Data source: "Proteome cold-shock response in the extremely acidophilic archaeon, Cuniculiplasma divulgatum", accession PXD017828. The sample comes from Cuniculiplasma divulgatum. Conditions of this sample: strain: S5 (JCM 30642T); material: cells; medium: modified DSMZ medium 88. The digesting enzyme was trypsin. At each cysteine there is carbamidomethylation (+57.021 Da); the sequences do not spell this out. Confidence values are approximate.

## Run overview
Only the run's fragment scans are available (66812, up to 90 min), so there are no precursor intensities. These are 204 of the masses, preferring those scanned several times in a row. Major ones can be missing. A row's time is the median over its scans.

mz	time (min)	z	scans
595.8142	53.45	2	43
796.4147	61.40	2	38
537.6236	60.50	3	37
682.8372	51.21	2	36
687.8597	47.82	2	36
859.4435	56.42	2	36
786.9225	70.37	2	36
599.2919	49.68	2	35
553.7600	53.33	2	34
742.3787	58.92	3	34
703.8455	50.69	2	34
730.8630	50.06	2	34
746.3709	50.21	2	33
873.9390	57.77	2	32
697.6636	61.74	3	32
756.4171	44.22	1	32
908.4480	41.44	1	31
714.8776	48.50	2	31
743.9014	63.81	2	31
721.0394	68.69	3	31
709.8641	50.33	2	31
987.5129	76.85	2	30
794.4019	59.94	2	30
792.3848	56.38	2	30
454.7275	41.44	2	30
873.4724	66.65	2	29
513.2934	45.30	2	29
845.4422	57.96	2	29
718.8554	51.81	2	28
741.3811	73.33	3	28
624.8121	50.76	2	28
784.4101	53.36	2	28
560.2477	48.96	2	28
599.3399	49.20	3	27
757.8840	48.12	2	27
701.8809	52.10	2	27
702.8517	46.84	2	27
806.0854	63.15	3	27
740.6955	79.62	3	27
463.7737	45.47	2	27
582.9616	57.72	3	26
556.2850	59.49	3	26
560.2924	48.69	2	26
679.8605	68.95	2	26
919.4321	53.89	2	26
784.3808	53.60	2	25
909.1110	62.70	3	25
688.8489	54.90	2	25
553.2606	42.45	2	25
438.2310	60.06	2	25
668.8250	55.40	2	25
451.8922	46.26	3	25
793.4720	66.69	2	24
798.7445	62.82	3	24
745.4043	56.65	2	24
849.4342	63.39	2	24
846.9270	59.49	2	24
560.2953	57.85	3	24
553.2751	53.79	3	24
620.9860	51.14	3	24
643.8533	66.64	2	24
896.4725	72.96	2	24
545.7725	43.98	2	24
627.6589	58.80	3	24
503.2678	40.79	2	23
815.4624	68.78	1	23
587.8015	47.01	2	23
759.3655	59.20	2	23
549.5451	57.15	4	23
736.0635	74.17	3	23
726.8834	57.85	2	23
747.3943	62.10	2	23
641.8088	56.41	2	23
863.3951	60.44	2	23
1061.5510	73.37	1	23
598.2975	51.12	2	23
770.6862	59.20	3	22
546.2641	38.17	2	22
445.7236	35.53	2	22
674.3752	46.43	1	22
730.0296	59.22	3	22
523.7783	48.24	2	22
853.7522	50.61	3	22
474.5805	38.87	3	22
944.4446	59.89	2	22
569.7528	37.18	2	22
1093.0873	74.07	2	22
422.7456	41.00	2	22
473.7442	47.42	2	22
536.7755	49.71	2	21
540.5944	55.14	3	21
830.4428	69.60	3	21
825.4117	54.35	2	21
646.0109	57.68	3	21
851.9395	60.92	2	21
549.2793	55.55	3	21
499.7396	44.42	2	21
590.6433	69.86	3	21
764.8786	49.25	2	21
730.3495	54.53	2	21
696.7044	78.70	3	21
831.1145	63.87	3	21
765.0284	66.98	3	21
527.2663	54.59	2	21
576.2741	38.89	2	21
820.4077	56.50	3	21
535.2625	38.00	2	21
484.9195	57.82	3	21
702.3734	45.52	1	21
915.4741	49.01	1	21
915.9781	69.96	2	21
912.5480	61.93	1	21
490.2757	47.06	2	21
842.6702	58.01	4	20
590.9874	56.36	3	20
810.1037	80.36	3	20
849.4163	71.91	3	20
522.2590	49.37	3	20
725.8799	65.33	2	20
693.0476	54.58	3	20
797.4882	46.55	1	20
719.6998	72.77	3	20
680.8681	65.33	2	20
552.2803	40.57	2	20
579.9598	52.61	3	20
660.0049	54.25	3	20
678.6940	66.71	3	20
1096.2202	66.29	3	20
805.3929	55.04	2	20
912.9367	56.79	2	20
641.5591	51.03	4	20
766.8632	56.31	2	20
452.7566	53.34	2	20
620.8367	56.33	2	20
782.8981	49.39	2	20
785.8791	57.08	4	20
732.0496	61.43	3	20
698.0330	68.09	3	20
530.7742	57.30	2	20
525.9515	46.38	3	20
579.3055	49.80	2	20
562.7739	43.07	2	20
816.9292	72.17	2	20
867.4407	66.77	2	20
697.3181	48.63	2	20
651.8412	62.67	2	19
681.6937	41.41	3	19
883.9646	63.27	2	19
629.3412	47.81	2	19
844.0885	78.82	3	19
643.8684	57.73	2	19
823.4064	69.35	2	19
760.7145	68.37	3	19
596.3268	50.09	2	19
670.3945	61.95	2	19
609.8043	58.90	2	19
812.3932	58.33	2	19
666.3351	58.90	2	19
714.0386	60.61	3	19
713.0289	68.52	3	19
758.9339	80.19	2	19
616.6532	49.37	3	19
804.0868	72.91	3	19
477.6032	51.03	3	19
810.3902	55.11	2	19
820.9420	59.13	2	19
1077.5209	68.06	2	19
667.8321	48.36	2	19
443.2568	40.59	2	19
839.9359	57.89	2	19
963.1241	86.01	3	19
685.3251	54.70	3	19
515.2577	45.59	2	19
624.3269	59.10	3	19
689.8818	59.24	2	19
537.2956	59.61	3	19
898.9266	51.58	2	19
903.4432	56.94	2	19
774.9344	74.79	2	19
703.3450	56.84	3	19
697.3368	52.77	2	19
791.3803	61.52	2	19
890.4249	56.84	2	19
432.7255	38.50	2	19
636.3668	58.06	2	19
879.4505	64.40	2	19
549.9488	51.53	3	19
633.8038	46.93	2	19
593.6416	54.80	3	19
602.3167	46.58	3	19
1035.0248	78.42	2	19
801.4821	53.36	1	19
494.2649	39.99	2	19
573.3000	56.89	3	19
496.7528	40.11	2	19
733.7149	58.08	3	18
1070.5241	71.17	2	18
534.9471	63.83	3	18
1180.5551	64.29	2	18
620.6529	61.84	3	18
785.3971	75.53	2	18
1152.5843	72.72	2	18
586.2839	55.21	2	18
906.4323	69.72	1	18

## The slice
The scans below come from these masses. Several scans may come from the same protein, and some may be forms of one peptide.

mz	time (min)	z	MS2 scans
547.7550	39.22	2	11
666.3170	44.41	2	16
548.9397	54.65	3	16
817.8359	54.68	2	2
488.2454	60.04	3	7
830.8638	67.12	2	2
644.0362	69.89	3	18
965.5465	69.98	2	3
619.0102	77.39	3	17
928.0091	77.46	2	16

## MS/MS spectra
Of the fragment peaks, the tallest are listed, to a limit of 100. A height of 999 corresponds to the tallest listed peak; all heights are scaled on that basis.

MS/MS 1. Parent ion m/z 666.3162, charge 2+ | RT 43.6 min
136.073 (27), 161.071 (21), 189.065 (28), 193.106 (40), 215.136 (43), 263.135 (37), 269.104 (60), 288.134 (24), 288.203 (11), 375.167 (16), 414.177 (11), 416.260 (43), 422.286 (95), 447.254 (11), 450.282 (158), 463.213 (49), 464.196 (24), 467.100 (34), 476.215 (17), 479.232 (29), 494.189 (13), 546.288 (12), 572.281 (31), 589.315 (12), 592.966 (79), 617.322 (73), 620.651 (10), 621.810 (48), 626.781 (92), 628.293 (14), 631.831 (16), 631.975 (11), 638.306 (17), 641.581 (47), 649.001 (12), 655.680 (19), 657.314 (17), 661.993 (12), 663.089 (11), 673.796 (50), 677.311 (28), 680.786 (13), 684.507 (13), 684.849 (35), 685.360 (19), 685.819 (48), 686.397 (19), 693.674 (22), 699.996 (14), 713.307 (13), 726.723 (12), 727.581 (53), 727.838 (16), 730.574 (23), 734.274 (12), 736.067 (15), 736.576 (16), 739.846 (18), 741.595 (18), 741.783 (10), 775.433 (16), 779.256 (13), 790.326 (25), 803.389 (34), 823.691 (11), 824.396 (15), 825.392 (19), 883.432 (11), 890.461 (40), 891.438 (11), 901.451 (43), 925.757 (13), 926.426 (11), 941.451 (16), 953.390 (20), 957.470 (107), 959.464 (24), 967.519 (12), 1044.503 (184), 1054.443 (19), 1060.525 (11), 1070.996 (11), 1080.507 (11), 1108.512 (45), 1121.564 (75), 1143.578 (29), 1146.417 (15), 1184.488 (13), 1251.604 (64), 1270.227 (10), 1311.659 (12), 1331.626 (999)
Peak identities:
288.203 → y2 +IR
546.288 → y4 +EE
617.322 → y5 +A
803.389 → y7 +GE
957.470 → y9 +GP
479.232 → y9^2
1044.503 → y10 +S
1143.578 → y11 +V
572.281 → y11^2
288.134 → b3 +GMV
375.167 → b4 +S
883.432 → y8-NH3
414.177 → b5-H2O
657.314 → precursor-H2O^2
1331.626 → precursor
Top hit: GMVSGPGEAEEIR - 0.99
From: Dinitrogenase iron-molybdenum cofactor biosynthesis protein (CSP5_1423, A0A1N5VNC5)

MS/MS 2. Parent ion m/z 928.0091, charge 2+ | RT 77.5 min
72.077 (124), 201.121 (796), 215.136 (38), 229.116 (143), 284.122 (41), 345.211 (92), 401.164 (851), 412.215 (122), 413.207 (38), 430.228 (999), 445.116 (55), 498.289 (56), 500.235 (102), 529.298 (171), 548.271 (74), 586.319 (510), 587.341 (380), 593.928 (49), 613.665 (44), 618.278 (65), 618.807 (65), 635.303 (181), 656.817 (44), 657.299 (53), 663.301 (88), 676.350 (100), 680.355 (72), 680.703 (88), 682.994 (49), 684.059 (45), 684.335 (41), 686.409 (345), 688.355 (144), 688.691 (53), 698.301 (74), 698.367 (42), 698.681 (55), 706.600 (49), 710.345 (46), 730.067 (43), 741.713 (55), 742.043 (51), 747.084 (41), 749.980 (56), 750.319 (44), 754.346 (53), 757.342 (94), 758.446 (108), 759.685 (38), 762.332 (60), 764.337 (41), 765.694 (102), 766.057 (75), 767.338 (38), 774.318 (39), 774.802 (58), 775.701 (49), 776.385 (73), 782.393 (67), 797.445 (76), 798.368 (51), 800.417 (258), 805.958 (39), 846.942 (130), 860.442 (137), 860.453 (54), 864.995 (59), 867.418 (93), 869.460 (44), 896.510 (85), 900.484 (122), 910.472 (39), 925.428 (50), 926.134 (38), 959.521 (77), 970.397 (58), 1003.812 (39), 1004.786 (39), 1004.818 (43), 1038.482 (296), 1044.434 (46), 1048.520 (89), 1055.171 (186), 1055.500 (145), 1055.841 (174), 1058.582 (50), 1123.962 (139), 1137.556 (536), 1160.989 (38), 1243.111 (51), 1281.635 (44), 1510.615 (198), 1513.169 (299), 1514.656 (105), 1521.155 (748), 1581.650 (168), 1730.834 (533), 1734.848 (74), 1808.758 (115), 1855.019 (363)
Peak identities:
688.355 → y6
860.442 → y8 +AT
959.521 → y9 +V
1058.582 → y10 +V
698.367 → b7
797.445 → b8 +V
896.510 → b9 +V
680.355 → b7-H2O
1855.019 → precursor
Top hit: ALGEDLVVVVATDLNAQK - 0.90
From: FAD synthetase (CSP5_1079, A0A1N5UQZ5)

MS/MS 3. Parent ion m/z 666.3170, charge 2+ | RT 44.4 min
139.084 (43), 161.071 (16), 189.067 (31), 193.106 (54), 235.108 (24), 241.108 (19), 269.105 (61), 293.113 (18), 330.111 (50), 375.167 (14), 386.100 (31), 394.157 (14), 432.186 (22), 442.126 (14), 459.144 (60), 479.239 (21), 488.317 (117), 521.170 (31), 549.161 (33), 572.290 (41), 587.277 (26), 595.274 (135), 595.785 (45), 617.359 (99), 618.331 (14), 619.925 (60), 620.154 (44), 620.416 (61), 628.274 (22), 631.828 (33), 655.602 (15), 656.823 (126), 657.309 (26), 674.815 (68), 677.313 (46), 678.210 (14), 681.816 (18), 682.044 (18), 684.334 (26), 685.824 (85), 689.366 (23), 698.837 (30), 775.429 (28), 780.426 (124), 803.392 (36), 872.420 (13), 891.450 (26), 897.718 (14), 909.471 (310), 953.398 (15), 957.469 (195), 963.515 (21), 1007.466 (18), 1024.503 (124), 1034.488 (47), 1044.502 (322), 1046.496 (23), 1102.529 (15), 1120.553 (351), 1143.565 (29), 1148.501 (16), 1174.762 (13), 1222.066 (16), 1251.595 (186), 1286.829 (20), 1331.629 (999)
The same precursor as scan 1. Shared peaks include that scan's b4, y7, y9, y9^2, y10, y11 and y11^2.
Peak identities:
803.392 → y7
957.469 → y9 +GP
479.239 → y9^2
1044.502 → y10 +S
1143.565 → y11 +V
572.290 → y11^2
189.067 → b2 +GM
375.167 → b4 +VS
432.186 → b5 +G
657.309 → precursor-H2O^2
1331.629 → precursor
Top hit: GMVSGPGEAEEIR - 0.90
From: Dinitrogenase iron-molybdenum cofactor biosynthesis protein (CSP5_1423, A0A1N5VNC5)

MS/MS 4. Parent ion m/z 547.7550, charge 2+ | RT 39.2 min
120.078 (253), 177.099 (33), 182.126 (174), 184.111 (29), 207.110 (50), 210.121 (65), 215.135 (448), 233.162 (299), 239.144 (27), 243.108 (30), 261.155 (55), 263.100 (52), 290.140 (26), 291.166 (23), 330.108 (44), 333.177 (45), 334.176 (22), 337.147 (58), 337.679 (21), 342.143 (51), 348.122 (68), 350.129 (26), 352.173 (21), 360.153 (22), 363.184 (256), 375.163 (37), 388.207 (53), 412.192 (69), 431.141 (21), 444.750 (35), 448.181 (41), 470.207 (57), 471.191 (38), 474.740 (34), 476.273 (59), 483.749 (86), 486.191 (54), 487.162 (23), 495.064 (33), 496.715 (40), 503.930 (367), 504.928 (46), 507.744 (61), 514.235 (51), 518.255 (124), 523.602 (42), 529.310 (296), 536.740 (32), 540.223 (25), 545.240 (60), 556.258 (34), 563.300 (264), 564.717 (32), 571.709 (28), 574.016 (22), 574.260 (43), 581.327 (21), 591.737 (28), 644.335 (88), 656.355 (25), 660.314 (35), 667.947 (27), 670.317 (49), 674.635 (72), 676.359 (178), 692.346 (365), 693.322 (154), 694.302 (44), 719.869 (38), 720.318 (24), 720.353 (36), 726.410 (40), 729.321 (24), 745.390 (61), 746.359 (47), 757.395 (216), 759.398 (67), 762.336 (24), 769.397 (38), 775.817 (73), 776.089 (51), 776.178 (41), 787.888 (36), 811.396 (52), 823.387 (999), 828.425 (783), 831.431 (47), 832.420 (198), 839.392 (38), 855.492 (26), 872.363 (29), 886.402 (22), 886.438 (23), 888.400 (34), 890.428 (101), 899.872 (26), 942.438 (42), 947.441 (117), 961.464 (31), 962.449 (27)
Peak identities:
529.310 → y5
644.335 → y6 +D
745.390 → y7 +T
832.420 → y8 +S
947.441 → y9 +D
263.100 → b2 +FD
350.129 → b3 +S
762.336 → b7
Top hit: FDSTDPVGTR - 0.90
From: FAD synthetase (CSP5_1079, A0A1N5UQZ5)

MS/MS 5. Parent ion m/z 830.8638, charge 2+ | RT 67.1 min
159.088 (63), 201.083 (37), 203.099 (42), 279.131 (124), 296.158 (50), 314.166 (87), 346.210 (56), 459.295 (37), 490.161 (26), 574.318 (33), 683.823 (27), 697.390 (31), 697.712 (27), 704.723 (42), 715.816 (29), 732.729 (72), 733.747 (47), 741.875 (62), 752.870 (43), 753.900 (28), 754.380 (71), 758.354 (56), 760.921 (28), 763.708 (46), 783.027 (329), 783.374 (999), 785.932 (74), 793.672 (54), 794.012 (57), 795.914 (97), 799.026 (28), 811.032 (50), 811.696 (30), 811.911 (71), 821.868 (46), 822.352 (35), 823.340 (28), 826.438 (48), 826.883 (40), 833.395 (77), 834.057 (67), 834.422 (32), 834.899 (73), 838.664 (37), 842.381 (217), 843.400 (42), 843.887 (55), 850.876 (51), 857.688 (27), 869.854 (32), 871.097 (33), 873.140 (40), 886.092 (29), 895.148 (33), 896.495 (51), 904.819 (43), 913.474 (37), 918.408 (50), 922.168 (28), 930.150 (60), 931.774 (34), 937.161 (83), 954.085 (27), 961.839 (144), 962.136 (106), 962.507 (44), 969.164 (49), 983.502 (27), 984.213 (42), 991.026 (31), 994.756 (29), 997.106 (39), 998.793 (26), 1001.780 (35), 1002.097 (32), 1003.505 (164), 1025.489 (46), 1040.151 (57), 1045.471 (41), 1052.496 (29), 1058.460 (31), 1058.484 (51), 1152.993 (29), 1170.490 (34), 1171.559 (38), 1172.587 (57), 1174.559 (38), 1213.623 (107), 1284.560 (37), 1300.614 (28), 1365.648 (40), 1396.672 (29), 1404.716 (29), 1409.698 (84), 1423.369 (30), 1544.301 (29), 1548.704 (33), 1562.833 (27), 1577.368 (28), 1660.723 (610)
Peak identities:
1058.484 → y8
1171.559 → y9 +I
1300.614 → y10 +E
490.161 → b4
821.868 → precursor-H2O^2
822.352 → precursor-NH3^2
1660.723 → precursor
Top hit: NDMEIDYLEEFSR - 0.90
From: Thiamine-monophosphate kinase (thiL, A0A1N5V0J5)

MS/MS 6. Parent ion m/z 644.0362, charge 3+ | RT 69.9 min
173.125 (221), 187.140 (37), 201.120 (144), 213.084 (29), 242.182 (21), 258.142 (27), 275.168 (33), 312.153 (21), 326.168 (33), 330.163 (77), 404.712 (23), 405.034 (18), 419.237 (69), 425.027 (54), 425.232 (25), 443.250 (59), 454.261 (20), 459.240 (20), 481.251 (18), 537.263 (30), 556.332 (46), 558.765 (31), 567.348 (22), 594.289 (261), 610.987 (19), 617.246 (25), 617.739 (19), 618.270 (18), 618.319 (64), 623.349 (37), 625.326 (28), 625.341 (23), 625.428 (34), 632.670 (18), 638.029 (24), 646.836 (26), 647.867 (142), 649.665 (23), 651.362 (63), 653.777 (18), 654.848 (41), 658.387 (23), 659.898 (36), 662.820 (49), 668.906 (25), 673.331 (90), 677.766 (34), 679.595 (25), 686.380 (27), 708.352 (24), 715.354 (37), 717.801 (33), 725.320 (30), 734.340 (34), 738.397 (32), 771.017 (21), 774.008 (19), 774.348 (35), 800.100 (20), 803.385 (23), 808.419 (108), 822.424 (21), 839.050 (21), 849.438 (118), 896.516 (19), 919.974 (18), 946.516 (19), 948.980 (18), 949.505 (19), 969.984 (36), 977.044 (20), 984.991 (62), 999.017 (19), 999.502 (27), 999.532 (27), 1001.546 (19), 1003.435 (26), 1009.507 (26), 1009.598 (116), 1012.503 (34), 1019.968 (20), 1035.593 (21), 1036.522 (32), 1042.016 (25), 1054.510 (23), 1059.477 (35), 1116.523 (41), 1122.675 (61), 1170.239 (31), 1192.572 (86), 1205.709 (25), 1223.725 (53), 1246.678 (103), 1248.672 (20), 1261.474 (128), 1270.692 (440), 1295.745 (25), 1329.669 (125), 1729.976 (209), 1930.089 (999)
Peak identities:
275.168 → y2 +QK
537.263 → y4 +FD
594.289 → y5 +G
808.419 → y7 +TL
404.712 → y7^2
1246.678 → y11
1729.976 → y15
201.120 → b2 +TV
330.163 → b3 +E
443.250 → b4 +L
556.332 → b5 +L
896.516 → b8 +KPD
1009.598 → b9 +I
1122.675 → b10 +I
1223.725 → b11 +T
668.906 → b12^2 +L
258.142 → y2-NH3
312.153 → b3-H2O
425.232 → b4-H2O
1205.709 → b11-H2O
659.898 → b12-H2O^2
173.125 → a2
638.029 → precursor-H2O^3
1930.089 → precursor
326.168 → PDI internal
Top hit: TVELLKPDIITLGFDQK - 0.99
From: FAD synthetase (CSP5_1079, A0A1N5UQZ5)

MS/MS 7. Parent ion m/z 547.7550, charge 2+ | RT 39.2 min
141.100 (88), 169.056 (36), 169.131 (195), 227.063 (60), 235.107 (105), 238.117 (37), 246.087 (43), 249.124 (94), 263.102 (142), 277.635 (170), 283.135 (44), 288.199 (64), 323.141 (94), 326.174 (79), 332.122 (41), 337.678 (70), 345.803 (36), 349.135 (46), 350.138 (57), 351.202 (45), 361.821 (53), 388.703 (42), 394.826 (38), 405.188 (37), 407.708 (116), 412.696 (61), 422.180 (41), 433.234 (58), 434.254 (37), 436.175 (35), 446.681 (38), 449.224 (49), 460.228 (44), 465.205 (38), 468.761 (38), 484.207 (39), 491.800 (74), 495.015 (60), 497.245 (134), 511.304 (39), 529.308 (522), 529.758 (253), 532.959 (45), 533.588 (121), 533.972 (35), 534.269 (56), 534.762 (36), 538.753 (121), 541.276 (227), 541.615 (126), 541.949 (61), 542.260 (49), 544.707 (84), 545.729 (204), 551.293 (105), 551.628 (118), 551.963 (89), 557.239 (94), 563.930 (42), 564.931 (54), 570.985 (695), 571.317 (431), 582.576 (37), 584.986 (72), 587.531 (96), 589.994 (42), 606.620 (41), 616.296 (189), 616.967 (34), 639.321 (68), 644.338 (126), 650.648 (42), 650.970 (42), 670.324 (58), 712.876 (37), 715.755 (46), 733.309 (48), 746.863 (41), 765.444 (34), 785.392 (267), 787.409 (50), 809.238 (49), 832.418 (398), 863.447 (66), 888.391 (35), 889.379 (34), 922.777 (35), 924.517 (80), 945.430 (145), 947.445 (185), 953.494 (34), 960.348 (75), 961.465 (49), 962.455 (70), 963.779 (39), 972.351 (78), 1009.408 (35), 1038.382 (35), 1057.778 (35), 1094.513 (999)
The same precursor as scan 4 and at about the same time. The peaks in common include that scan's b2, b3, y5, y6, y8 and y9.
Peak identities:
529.308 → y5
644.338 → y6 +D
832.418 → y8 +ST
947.445 → y9 +D
263.102 → b2 +FD
350.138 → b3 +S
511.304 → y5-H2O
407.708 → y8-H2O^2
332.122 → b3-H2O
235.107 → a2
538.753 → precursor-H2O^2
1094.513 → precursor
Top hit: FDSTDPVGTR - 0.90
From: FAD synthetase (CSP5_1079, A0A1N5UQZ5)

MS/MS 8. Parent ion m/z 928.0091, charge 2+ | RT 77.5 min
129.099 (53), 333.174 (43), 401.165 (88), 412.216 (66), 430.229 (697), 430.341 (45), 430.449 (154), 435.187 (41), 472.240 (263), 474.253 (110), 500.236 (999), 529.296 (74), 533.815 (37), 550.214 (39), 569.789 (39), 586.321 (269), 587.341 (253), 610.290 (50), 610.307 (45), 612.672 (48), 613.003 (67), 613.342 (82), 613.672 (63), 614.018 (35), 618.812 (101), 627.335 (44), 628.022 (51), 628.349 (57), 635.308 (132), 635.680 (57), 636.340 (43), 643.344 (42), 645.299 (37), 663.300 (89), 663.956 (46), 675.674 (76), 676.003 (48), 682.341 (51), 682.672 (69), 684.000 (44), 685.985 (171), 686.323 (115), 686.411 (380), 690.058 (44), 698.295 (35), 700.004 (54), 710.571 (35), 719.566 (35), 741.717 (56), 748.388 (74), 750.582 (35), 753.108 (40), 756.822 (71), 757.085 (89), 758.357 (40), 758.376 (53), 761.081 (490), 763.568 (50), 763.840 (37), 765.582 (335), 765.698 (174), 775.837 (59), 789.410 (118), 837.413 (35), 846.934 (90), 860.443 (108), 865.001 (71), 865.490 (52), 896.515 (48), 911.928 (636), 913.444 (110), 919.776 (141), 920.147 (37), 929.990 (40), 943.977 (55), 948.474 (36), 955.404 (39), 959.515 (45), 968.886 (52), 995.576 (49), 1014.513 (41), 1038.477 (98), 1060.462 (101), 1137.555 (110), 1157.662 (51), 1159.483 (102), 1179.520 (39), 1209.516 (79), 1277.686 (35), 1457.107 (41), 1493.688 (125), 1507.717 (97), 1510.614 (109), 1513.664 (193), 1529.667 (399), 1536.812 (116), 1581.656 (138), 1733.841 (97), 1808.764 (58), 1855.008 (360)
Same precursor as scan 2 and at about the same time. Recurring here: scan 2's b9, y8 and y9.
Peak identities:
789.410 → y7
860.443 → y8 +A
959.515 → y9 +V
1157.662 → y11 +VV
896.515 → b9
995.576 → b10 +V
1855.008 → precursor
Top hit: ALGEDLVVVVATDLNAQK - 0.60
From: FAD synthetase (CSP5_1079, A0A1N5UQZ5), if the peptide is right

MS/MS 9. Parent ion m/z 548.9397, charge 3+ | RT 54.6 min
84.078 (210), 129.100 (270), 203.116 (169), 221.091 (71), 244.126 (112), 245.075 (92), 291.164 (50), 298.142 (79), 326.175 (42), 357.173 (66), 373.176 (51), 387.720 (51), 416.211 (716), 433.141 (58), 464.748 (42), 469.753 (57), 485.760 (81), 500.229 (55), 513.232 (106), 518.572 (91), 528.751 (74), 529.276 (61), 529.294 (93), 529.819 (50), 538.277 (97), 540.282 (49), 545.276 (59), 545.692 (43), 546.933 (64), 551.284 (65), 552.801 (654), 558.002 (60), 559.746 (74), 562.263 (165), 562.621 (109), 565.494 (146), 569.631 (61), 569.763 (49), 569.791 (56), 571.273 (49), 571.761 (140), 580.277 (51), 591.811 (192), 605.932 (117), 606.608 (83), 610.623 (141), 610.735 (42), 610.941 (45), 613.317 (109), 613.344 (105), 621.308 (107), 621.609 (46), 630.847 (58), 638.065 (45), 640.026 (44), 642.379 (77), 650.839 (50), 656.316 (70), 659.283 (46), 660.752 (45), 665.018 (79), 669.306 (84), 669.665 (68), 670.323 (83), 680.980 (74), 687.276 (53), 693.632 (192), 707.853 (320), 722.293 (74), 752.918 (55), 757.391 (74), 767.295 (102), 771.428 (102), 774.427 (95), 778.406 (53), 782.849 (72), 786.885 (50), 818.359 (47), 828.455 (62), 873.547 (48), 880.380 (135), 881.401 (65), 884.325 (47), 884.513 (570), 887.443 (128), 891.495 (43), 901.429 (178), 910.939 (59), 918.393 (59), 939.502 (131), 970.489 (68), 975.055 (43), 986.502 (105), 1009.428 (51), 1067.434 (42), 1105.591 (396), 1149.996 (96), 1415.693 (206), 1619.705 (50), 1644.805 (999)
Peak identities:
887.443 → y8
986.502 → y9 +V
707.853 → y13^2
757.391 → y14^2 +V
562.263 → b11^2
1644.805 → precursor
Top hit: MVDEAIVGNHGDIFK - 0.90
From: FAD synthetase (CSP5_1079, A0A1N5UQZ5)

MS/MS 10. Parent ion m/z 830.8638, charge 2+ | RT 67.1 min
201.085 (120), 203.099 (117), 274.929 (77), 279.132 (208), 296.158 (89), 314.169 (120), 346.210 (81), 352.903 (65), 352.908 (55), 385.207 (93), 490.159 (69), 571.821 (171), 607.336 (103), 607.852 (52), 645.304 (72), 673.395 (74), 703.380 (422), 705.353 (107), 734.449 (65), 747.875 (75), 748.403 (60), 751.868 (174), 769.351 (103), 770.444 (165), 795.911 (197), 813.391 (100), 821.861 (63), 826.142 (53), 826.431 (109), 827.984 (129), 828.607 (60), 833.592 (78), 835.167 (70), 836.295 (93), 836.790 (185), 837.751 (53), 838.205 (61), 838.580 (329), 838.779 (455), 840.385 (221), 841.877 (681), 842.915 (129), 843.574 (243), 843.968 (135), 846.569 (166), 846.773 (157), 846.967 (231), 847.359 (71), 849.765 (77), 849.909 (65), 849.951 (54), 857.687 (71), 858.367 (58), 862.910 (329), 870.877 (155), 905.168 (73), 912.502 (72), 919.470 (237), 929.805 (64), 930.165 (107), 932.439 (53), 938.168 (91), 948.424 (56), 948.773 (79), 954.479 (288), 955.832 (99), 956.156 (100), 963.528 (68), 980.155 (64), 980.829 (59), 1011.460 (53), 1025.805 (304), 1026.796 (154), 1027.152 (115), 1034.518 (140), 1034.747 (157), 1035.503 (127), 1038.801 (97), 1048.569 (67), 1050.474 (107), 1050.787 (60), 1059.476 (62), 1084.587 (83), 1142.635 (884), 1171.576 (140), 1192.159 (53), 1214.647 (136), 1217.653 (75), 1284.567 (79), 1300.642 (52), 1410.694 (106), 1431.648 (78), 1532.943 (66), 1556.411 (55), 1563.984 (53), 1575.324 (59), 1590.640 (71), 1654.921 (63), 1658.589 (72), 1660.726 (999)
Peak identities:
1171.576 → y9
1431.648 → y11 +ME
490.159 → b4
821.861 → precursor-H2O^2
1660.726 → precursor
Top hit: NDMEIDYLEEFSR - 0.60
From: Thiamine-monophosphate kinase (thiL, A0A1N5V0J5), if the peptide is right

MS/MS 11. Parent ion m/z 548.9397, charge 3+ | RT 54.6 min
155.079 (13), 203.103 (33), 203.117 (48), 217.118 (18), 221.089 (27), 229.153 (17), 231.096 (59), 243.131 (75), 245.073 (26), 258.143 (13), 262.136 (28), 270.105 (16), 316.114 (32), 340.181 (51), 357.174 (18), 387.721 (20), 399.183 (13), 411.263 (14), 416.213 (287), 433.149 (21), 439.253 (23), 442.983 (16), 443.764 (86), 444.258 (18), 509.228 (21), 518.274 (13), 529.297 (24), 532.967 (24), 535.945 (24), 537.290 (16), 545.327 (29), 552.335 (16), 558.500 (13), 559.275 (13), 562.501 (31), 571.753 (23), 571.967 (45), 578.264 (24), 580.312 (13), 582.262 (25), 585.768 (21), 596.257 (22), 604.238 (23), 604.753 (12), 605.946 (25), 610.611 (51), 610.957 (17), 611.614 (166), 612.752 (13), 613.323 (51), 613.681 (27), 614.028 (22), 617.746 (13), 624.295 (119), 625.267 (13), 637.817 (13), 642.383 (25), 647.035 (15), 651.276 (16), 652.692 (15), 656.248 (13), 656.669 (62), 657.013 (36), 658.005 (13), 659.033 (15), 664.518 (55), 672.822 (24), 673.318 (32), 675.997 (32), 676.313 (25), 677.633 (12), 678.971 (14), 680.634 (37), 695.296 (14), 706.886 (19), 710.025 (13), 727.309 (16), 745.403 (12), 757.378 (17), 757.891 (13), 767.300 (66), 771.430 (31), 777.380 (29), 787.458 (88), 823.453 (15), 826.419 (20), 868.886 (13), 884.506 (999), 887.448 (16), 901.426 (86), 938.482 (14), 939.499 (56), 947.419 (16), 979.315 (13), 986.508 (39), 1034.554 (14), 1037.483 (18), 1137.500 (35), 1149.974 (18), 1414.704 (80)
The same precursor as scan 9 and at about the same time. Recurring here: that scan's y8, y9 and y14^2.
Peak identities:
887.448 → y8
986.508 → y9 +V
1414.704 → y13
757.378 → y14^2 +V
676.313 → b13^2
Top hit: MVDEAIVGNHGDIFK - 0.90
From: FAD synthetase (CSP5_1079, A0A1N5UQZ5)

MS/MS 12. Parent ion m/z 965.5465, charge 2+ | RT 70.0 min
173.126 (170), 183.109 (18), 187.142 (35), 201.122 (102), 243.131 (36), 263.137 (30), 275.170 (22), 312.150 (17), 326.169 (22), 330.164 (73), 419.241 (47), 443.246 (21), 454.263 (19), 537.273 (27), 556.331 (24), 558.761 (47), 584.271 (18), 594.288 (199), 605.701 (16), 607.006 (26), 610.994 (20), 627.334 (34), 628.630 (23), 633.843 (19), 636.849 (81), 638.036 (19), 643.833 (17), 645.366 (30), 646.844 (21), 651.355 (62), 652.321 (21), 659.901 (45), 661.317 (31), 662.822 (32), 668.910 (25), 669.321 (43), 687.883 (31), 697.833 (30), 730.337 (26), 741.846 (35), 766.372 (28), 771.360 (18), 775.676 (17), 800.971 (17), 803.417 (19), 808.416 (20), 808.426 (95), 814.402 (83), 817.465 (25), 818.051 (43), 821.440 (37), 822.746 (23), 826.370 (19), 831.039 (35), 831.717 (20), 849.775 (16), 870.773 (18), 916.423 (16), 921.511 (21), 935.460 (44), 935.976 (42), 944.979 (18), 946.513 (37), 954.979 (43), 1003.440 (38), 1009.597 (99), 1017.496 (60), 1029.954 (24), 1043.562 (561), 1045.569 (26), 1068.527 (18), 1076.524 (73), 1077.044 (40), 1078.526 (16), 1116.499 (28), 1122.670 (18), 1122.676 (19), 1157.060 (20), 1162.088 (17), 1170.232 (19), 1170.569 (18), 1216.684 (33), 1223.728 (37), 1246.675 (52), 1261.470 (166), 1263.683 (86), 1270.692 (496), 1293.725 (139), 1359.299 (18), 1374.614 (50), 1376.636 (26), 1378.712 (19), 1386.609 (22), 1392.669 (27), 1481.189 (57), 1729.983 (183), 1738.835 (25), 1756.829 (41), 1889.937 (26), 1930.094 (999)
Same neutral mass as scan 6, in a different charge state and at about the same time. Shared peaks include that scan's b11, b12^2, y2, y4, y5, y7, y11 and y15.
Peak identities:
275.170 → y2 +QK
537.273 → y4 +FD
594.288 → y5 +G
808.416 → y7 +TL
921.511 → y8 +I
1246.675 → y11 +PDI
687.883 → y12^2 +K
800.971 → y14^2 +LL
1729.983 → y15 +E
201.122 → b2 +TV
330.164 → b3 +E
443.246 → b4 +L
556.331 → b5 +L
1009.597 → b9
1122.676 → b10 +I
1223.728 → b11 +T
668.910 → b12^2 +L
183.109 → b2-H2O
312.150 → b3-H2O
659.901 → b12-H2O^2
173.126 → a2
1930.094 → precursor
326.169 → PDI internal
454.263 → LKPD internal
Top hit: TVELLKPDIITLGFDQK - 0.99
From: FAD synthetase (CSP5_1079, A0A1N5UQZ5)

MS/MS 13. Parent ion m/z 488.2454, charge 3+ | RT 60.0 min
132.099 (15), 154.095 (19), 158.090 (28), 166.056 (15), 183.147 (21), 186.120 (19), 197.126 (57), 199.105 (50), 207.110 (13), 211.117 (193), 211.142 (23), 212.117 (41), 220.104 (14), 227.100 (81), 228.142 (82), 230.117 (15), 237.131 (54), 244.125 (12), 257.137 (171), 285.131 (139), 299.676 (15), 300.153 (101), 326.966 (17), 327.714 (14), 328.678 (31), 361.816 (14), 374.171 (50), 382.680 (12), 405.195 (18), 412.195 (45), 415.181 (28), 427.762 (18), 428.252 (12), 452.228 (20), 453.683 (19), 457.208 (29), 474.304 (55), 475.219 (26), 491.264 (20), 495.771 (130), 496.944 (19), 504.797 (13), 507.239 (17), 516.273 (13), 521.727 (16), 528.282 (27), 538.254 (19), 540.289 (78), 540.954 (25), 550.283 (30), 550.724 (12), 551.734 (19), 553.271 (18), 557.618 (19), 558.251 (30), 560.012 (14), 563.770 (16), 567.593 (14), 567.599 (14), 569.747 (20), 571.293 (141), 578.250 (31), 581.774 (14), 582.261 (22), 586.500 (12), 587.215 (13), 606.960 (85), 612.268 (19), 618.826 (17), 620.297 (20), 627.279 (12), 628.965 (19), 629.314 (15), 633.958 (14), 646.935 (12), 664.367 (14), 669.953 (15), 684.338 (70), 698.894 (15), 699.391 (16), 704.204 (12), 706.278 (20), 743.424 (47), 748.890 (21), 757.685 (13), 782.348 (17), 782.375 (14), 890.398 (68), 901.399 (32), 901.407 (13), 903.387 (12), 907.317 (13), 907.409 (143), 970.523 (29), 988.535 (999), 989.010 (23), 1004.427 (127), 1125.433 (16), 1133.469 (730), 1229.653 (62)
Peak identities: nothing assigned
Top hit: unassigned

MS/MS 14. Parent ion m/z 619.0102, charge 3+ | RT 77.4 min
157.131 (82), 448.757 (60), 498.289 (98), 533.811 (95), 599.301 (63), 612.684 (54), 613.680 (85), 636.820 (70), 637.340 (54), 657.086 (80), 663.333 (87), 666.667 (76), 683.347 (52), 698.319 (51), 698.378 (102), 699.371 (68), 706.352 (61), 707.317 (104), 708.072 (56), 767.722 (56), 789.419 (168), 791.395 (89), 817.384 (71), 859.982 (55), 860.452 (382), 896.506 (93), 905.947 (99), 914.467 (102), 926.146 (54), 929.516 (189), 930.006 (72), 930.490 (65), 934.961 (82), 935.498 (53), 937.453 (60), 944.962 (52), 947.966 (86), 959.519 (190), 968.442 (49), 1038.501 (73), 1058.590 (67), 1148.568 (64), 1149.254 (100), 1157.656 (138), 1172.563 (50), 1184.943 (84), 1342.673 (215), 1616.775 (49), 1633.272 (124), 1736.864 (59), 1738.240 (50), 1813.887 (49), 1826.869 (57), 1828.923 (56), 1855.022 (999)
The same neutral mass as scan 2, in a different charge state and at about the same time. Shared peaks include that scan's b7, b9, y8, y9 and y10.
Peak identities:
789.419 → y7
860.452 → y8 +A
959.519 → y9 +V
1058.590 → y10 +V
1157.656 → y11 +V
599.301 → b6
698.378 → b7 +V
896.506 → b9 +VV
157.131 → a2
1855.022 → precursor
Top hit: ALGEDLVVVVATDLNAQK - 0.90
From: FAD synthetase (CSP5_1079, A0A1N5UQZ5)

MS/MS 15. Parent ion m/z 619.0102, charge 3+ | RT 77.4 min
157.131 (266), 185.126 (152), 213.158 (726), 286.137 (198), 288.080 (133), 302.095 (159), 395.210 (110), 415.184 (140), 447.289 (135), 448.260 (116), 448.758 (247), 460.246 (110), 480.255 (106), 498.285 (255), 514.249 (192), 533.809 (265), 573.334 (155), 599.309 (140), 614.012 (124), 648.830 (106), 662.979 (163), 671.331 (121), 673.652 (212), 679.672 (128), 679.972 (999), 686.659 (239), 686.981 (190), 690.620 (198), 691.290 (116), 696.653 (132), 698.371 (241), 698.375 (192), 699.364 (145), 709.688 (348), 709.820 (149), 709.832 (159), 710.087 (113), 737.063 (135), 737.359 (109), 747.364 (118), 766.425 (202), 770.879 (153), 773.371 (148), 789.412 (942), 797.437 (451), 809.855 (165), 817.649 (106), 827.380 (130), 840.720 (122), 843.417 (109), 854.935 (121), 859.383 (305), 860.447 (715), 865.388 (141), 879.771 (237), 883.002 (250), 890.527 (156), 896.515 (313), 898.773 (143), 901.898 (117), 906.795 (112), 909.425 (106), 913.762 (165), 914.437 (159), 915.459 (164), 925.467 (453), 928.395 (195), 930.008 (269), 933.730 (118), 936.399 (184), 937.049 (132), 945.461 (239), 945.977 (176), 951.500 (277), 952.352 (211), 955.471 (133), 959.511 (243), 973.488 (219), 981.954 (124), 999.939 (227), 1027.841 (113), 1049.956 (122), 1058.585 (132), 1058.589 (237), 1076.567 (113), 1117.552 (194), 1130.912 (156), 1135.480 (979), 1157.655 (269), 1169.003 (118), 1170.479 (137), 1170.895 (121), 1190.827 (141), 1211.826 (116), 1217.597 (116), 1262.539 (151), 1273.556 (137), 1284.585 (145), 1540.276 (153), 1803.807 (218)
The same precursor as scan 14 and at about the same time. The peaks in common include scan 14's b6, b7, b9, y7, y8, y9, y10 and y11.
Peak identities:
460.246 → y4
573.334 → y5 +L
789.412 → y7 +TD
395.210 → y7^2
860.447 → y8 +A
959.511 → y9 +V
480.255 → y9^2
1058.585 → y10 +V
1157.655 → y11 +V
185.126 → b2 +AL
599.309 → b6
698.371 → b7 +V
797.437 → b8 +V
896.515 → b9 +V
671.331 → y6-NH3
843.417 → y8-NH3
157.131 → a2
415.184 → LGED internal
Top hit: ALGEDLVVVVATDLNAQK - 0.99
From: FAD synthetase (CSP5_1079, A0A1N5UQZ5)

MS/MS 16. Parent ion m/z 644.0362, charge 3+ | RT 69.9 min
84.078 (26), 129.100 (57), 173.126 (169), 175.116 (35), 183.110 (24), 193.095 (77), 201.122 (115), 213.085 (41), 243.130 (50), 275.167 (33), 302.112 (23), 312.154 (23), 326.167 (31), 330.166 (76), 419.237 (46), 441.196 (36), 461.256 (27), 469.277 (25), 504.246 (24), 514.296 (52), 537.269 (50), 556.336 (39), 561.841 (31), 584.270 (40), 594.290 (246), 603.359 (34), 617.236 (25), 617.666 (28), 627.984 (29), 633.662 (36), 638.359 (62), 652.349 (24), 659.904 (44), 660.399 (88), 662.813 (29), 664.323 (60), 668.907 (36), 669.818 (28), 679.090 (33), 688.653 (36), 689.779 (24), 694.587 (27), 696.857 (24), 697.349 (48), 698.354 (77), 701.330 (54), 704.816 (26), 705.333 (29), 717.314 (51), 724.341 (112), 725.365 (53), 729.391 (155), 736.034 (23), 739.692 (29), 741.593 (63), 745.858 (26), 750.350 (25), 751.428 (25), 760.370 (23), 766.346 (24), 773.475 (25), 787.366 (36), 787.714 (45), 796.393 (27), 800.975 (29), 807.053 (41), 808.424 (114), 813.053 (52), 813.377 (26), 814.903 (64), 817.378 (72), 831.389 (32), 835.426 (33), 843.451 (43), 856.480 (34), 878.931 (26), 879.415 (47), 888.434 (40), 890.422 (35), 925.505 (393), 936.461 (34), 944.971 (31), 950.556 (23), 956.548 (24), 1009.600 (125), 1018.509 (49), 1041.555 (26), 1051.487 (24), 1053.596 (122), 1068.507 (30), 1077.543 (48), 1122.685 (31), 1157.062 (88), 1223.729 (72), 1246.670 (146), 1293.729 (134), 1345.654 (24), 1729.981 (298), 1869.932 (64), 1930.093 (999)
Same precursor as scan 6 and at about the same time. Recurring here: that scan's b11, b12^2, y2, y4, y5, y7, y11 and y15.
Peak identities:
275.167 → y2 +QK
537.269 → y4 +FD
594.290 → y5 +G
808.424 → y7 +TL
461.256 → y8^2 +I
1246.670 → y11 +PDI
800.975 → y14^2 +LLK
1729.981 → y15 +E
201.122 → b2 +TV
330.166 → b3 +E
556.336 → b5 +LL
1009.600 → b9
1122.685 → b10 +I
561.841 → b10^2
1223.729 → b11 +T
668.907 → b12^2 +L
856.480 → y15-H2O^2
183.110 → b2-H2O
312.154 → b3-H2O
603.359 → b11-H2O^2
659.904 → b12-H2O^2
660.399 → b12-NH3^2
173.126 → a2
638.359 → precursor-NH3^3
1930.093 → precursor
Top hit: TVELLKPDIITLGFDQK - 0.99
From: FAD synthetase (CSP5_1079, A0A1N5UQZ5)

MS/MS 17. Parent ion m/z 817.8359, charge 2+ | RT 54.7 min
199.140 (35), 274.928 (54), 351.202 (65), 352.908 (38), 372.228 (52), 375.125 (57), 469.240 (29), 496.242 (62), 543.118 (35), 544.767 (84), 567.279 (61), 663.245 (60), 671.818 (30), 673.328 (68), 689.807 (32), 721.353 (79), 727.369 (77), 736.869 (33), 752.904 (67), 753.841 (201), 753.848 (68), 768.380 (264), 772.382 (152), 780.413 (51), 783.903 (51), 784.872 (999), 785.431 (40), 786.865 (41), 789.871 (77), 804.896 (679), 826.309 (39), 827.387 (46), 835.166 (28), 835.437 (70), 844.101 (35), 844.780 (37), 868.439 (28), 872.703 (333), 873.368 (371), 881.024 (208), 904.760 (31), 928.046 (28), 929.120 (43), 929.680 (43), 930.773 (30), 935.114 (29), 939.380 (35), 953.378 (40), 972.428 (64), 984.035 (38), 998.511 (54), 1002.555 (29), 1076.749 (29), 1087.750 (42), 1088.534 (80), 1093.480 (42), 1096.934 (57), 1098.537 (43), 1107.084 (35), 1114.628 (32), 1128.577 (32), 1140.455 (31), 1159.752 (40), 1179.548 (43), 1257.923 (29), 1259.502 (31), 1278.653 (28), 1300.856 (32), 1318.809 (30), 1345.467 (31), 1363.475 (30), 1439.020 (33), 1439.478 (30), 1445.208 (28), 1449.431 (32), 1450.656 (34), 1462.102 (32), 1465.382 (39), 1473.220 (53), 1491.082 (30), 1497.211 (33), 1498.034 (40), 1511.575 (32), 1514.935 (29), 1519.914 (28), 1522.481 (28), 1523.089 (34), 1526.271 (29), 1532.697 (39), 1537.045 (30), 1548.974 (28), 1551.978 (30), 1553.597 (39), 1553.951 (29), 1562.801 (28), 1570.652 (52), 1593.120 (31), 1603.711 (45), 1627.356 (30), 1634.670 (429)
Peak identities:
663.245 → y6
972.428 → b8
1634.670 → precursor
Top hit: GWEHFSVEPDSSEE - 0.60
From: Thiamine-monophosphate kinase (thiL, A0A1N5V0J5), if the peptide is right

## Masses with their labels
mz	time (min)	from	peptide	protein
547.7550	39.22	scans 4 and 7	FDSTDPVGTR	FAD synthetase (A0A1N5UQZ5)
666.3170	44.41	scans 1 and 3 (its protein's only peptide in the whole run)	GMVSGPGEAEEIR	Dinitrogenase iron-molybdenum cofactor biosynthesis protein (A0A1N5VNC5) (rests on one peptide)
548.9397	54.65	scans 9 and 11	MVDEAIVGNHGDIFK	FAD synthetase (A0A1N5UQZ5)
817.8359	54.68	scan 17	GWEHFSVEPDSSEE (uncertain)	thiL, if the peptide is right
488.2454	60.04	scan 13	unassigned	-
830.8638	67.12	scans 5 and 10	NDMEIDYLEEFSR	thiL
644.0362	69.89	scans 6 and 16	TVELLKPDIITLGFDQK	FAD synthetase (A0A1N5UQZ5)
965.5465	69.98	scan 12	TVELLKPDIITLGFDQK	FAD synthetase (A0A1N5UQZ5)
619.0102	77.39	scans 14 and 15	ALGEDLVVVVATDLNAQK	FAD synthetase (A0A1N5UQZ5)
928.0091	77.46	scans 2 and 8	ALGEDLVVVVATDLNAQK	FAD synthetase (A0A1N5UQZ5)

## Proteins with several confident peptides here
- Scans 2, 4, 6, 7, 9, 11, 12, 14, 15 and 16: 4 peptides of FAD synthetase (CSP5_1079, A0A1N5UQZ5). These scans cover residues 26-43, 64-95 and 120-129 of its 143 residues. Scan 8 may belong here too.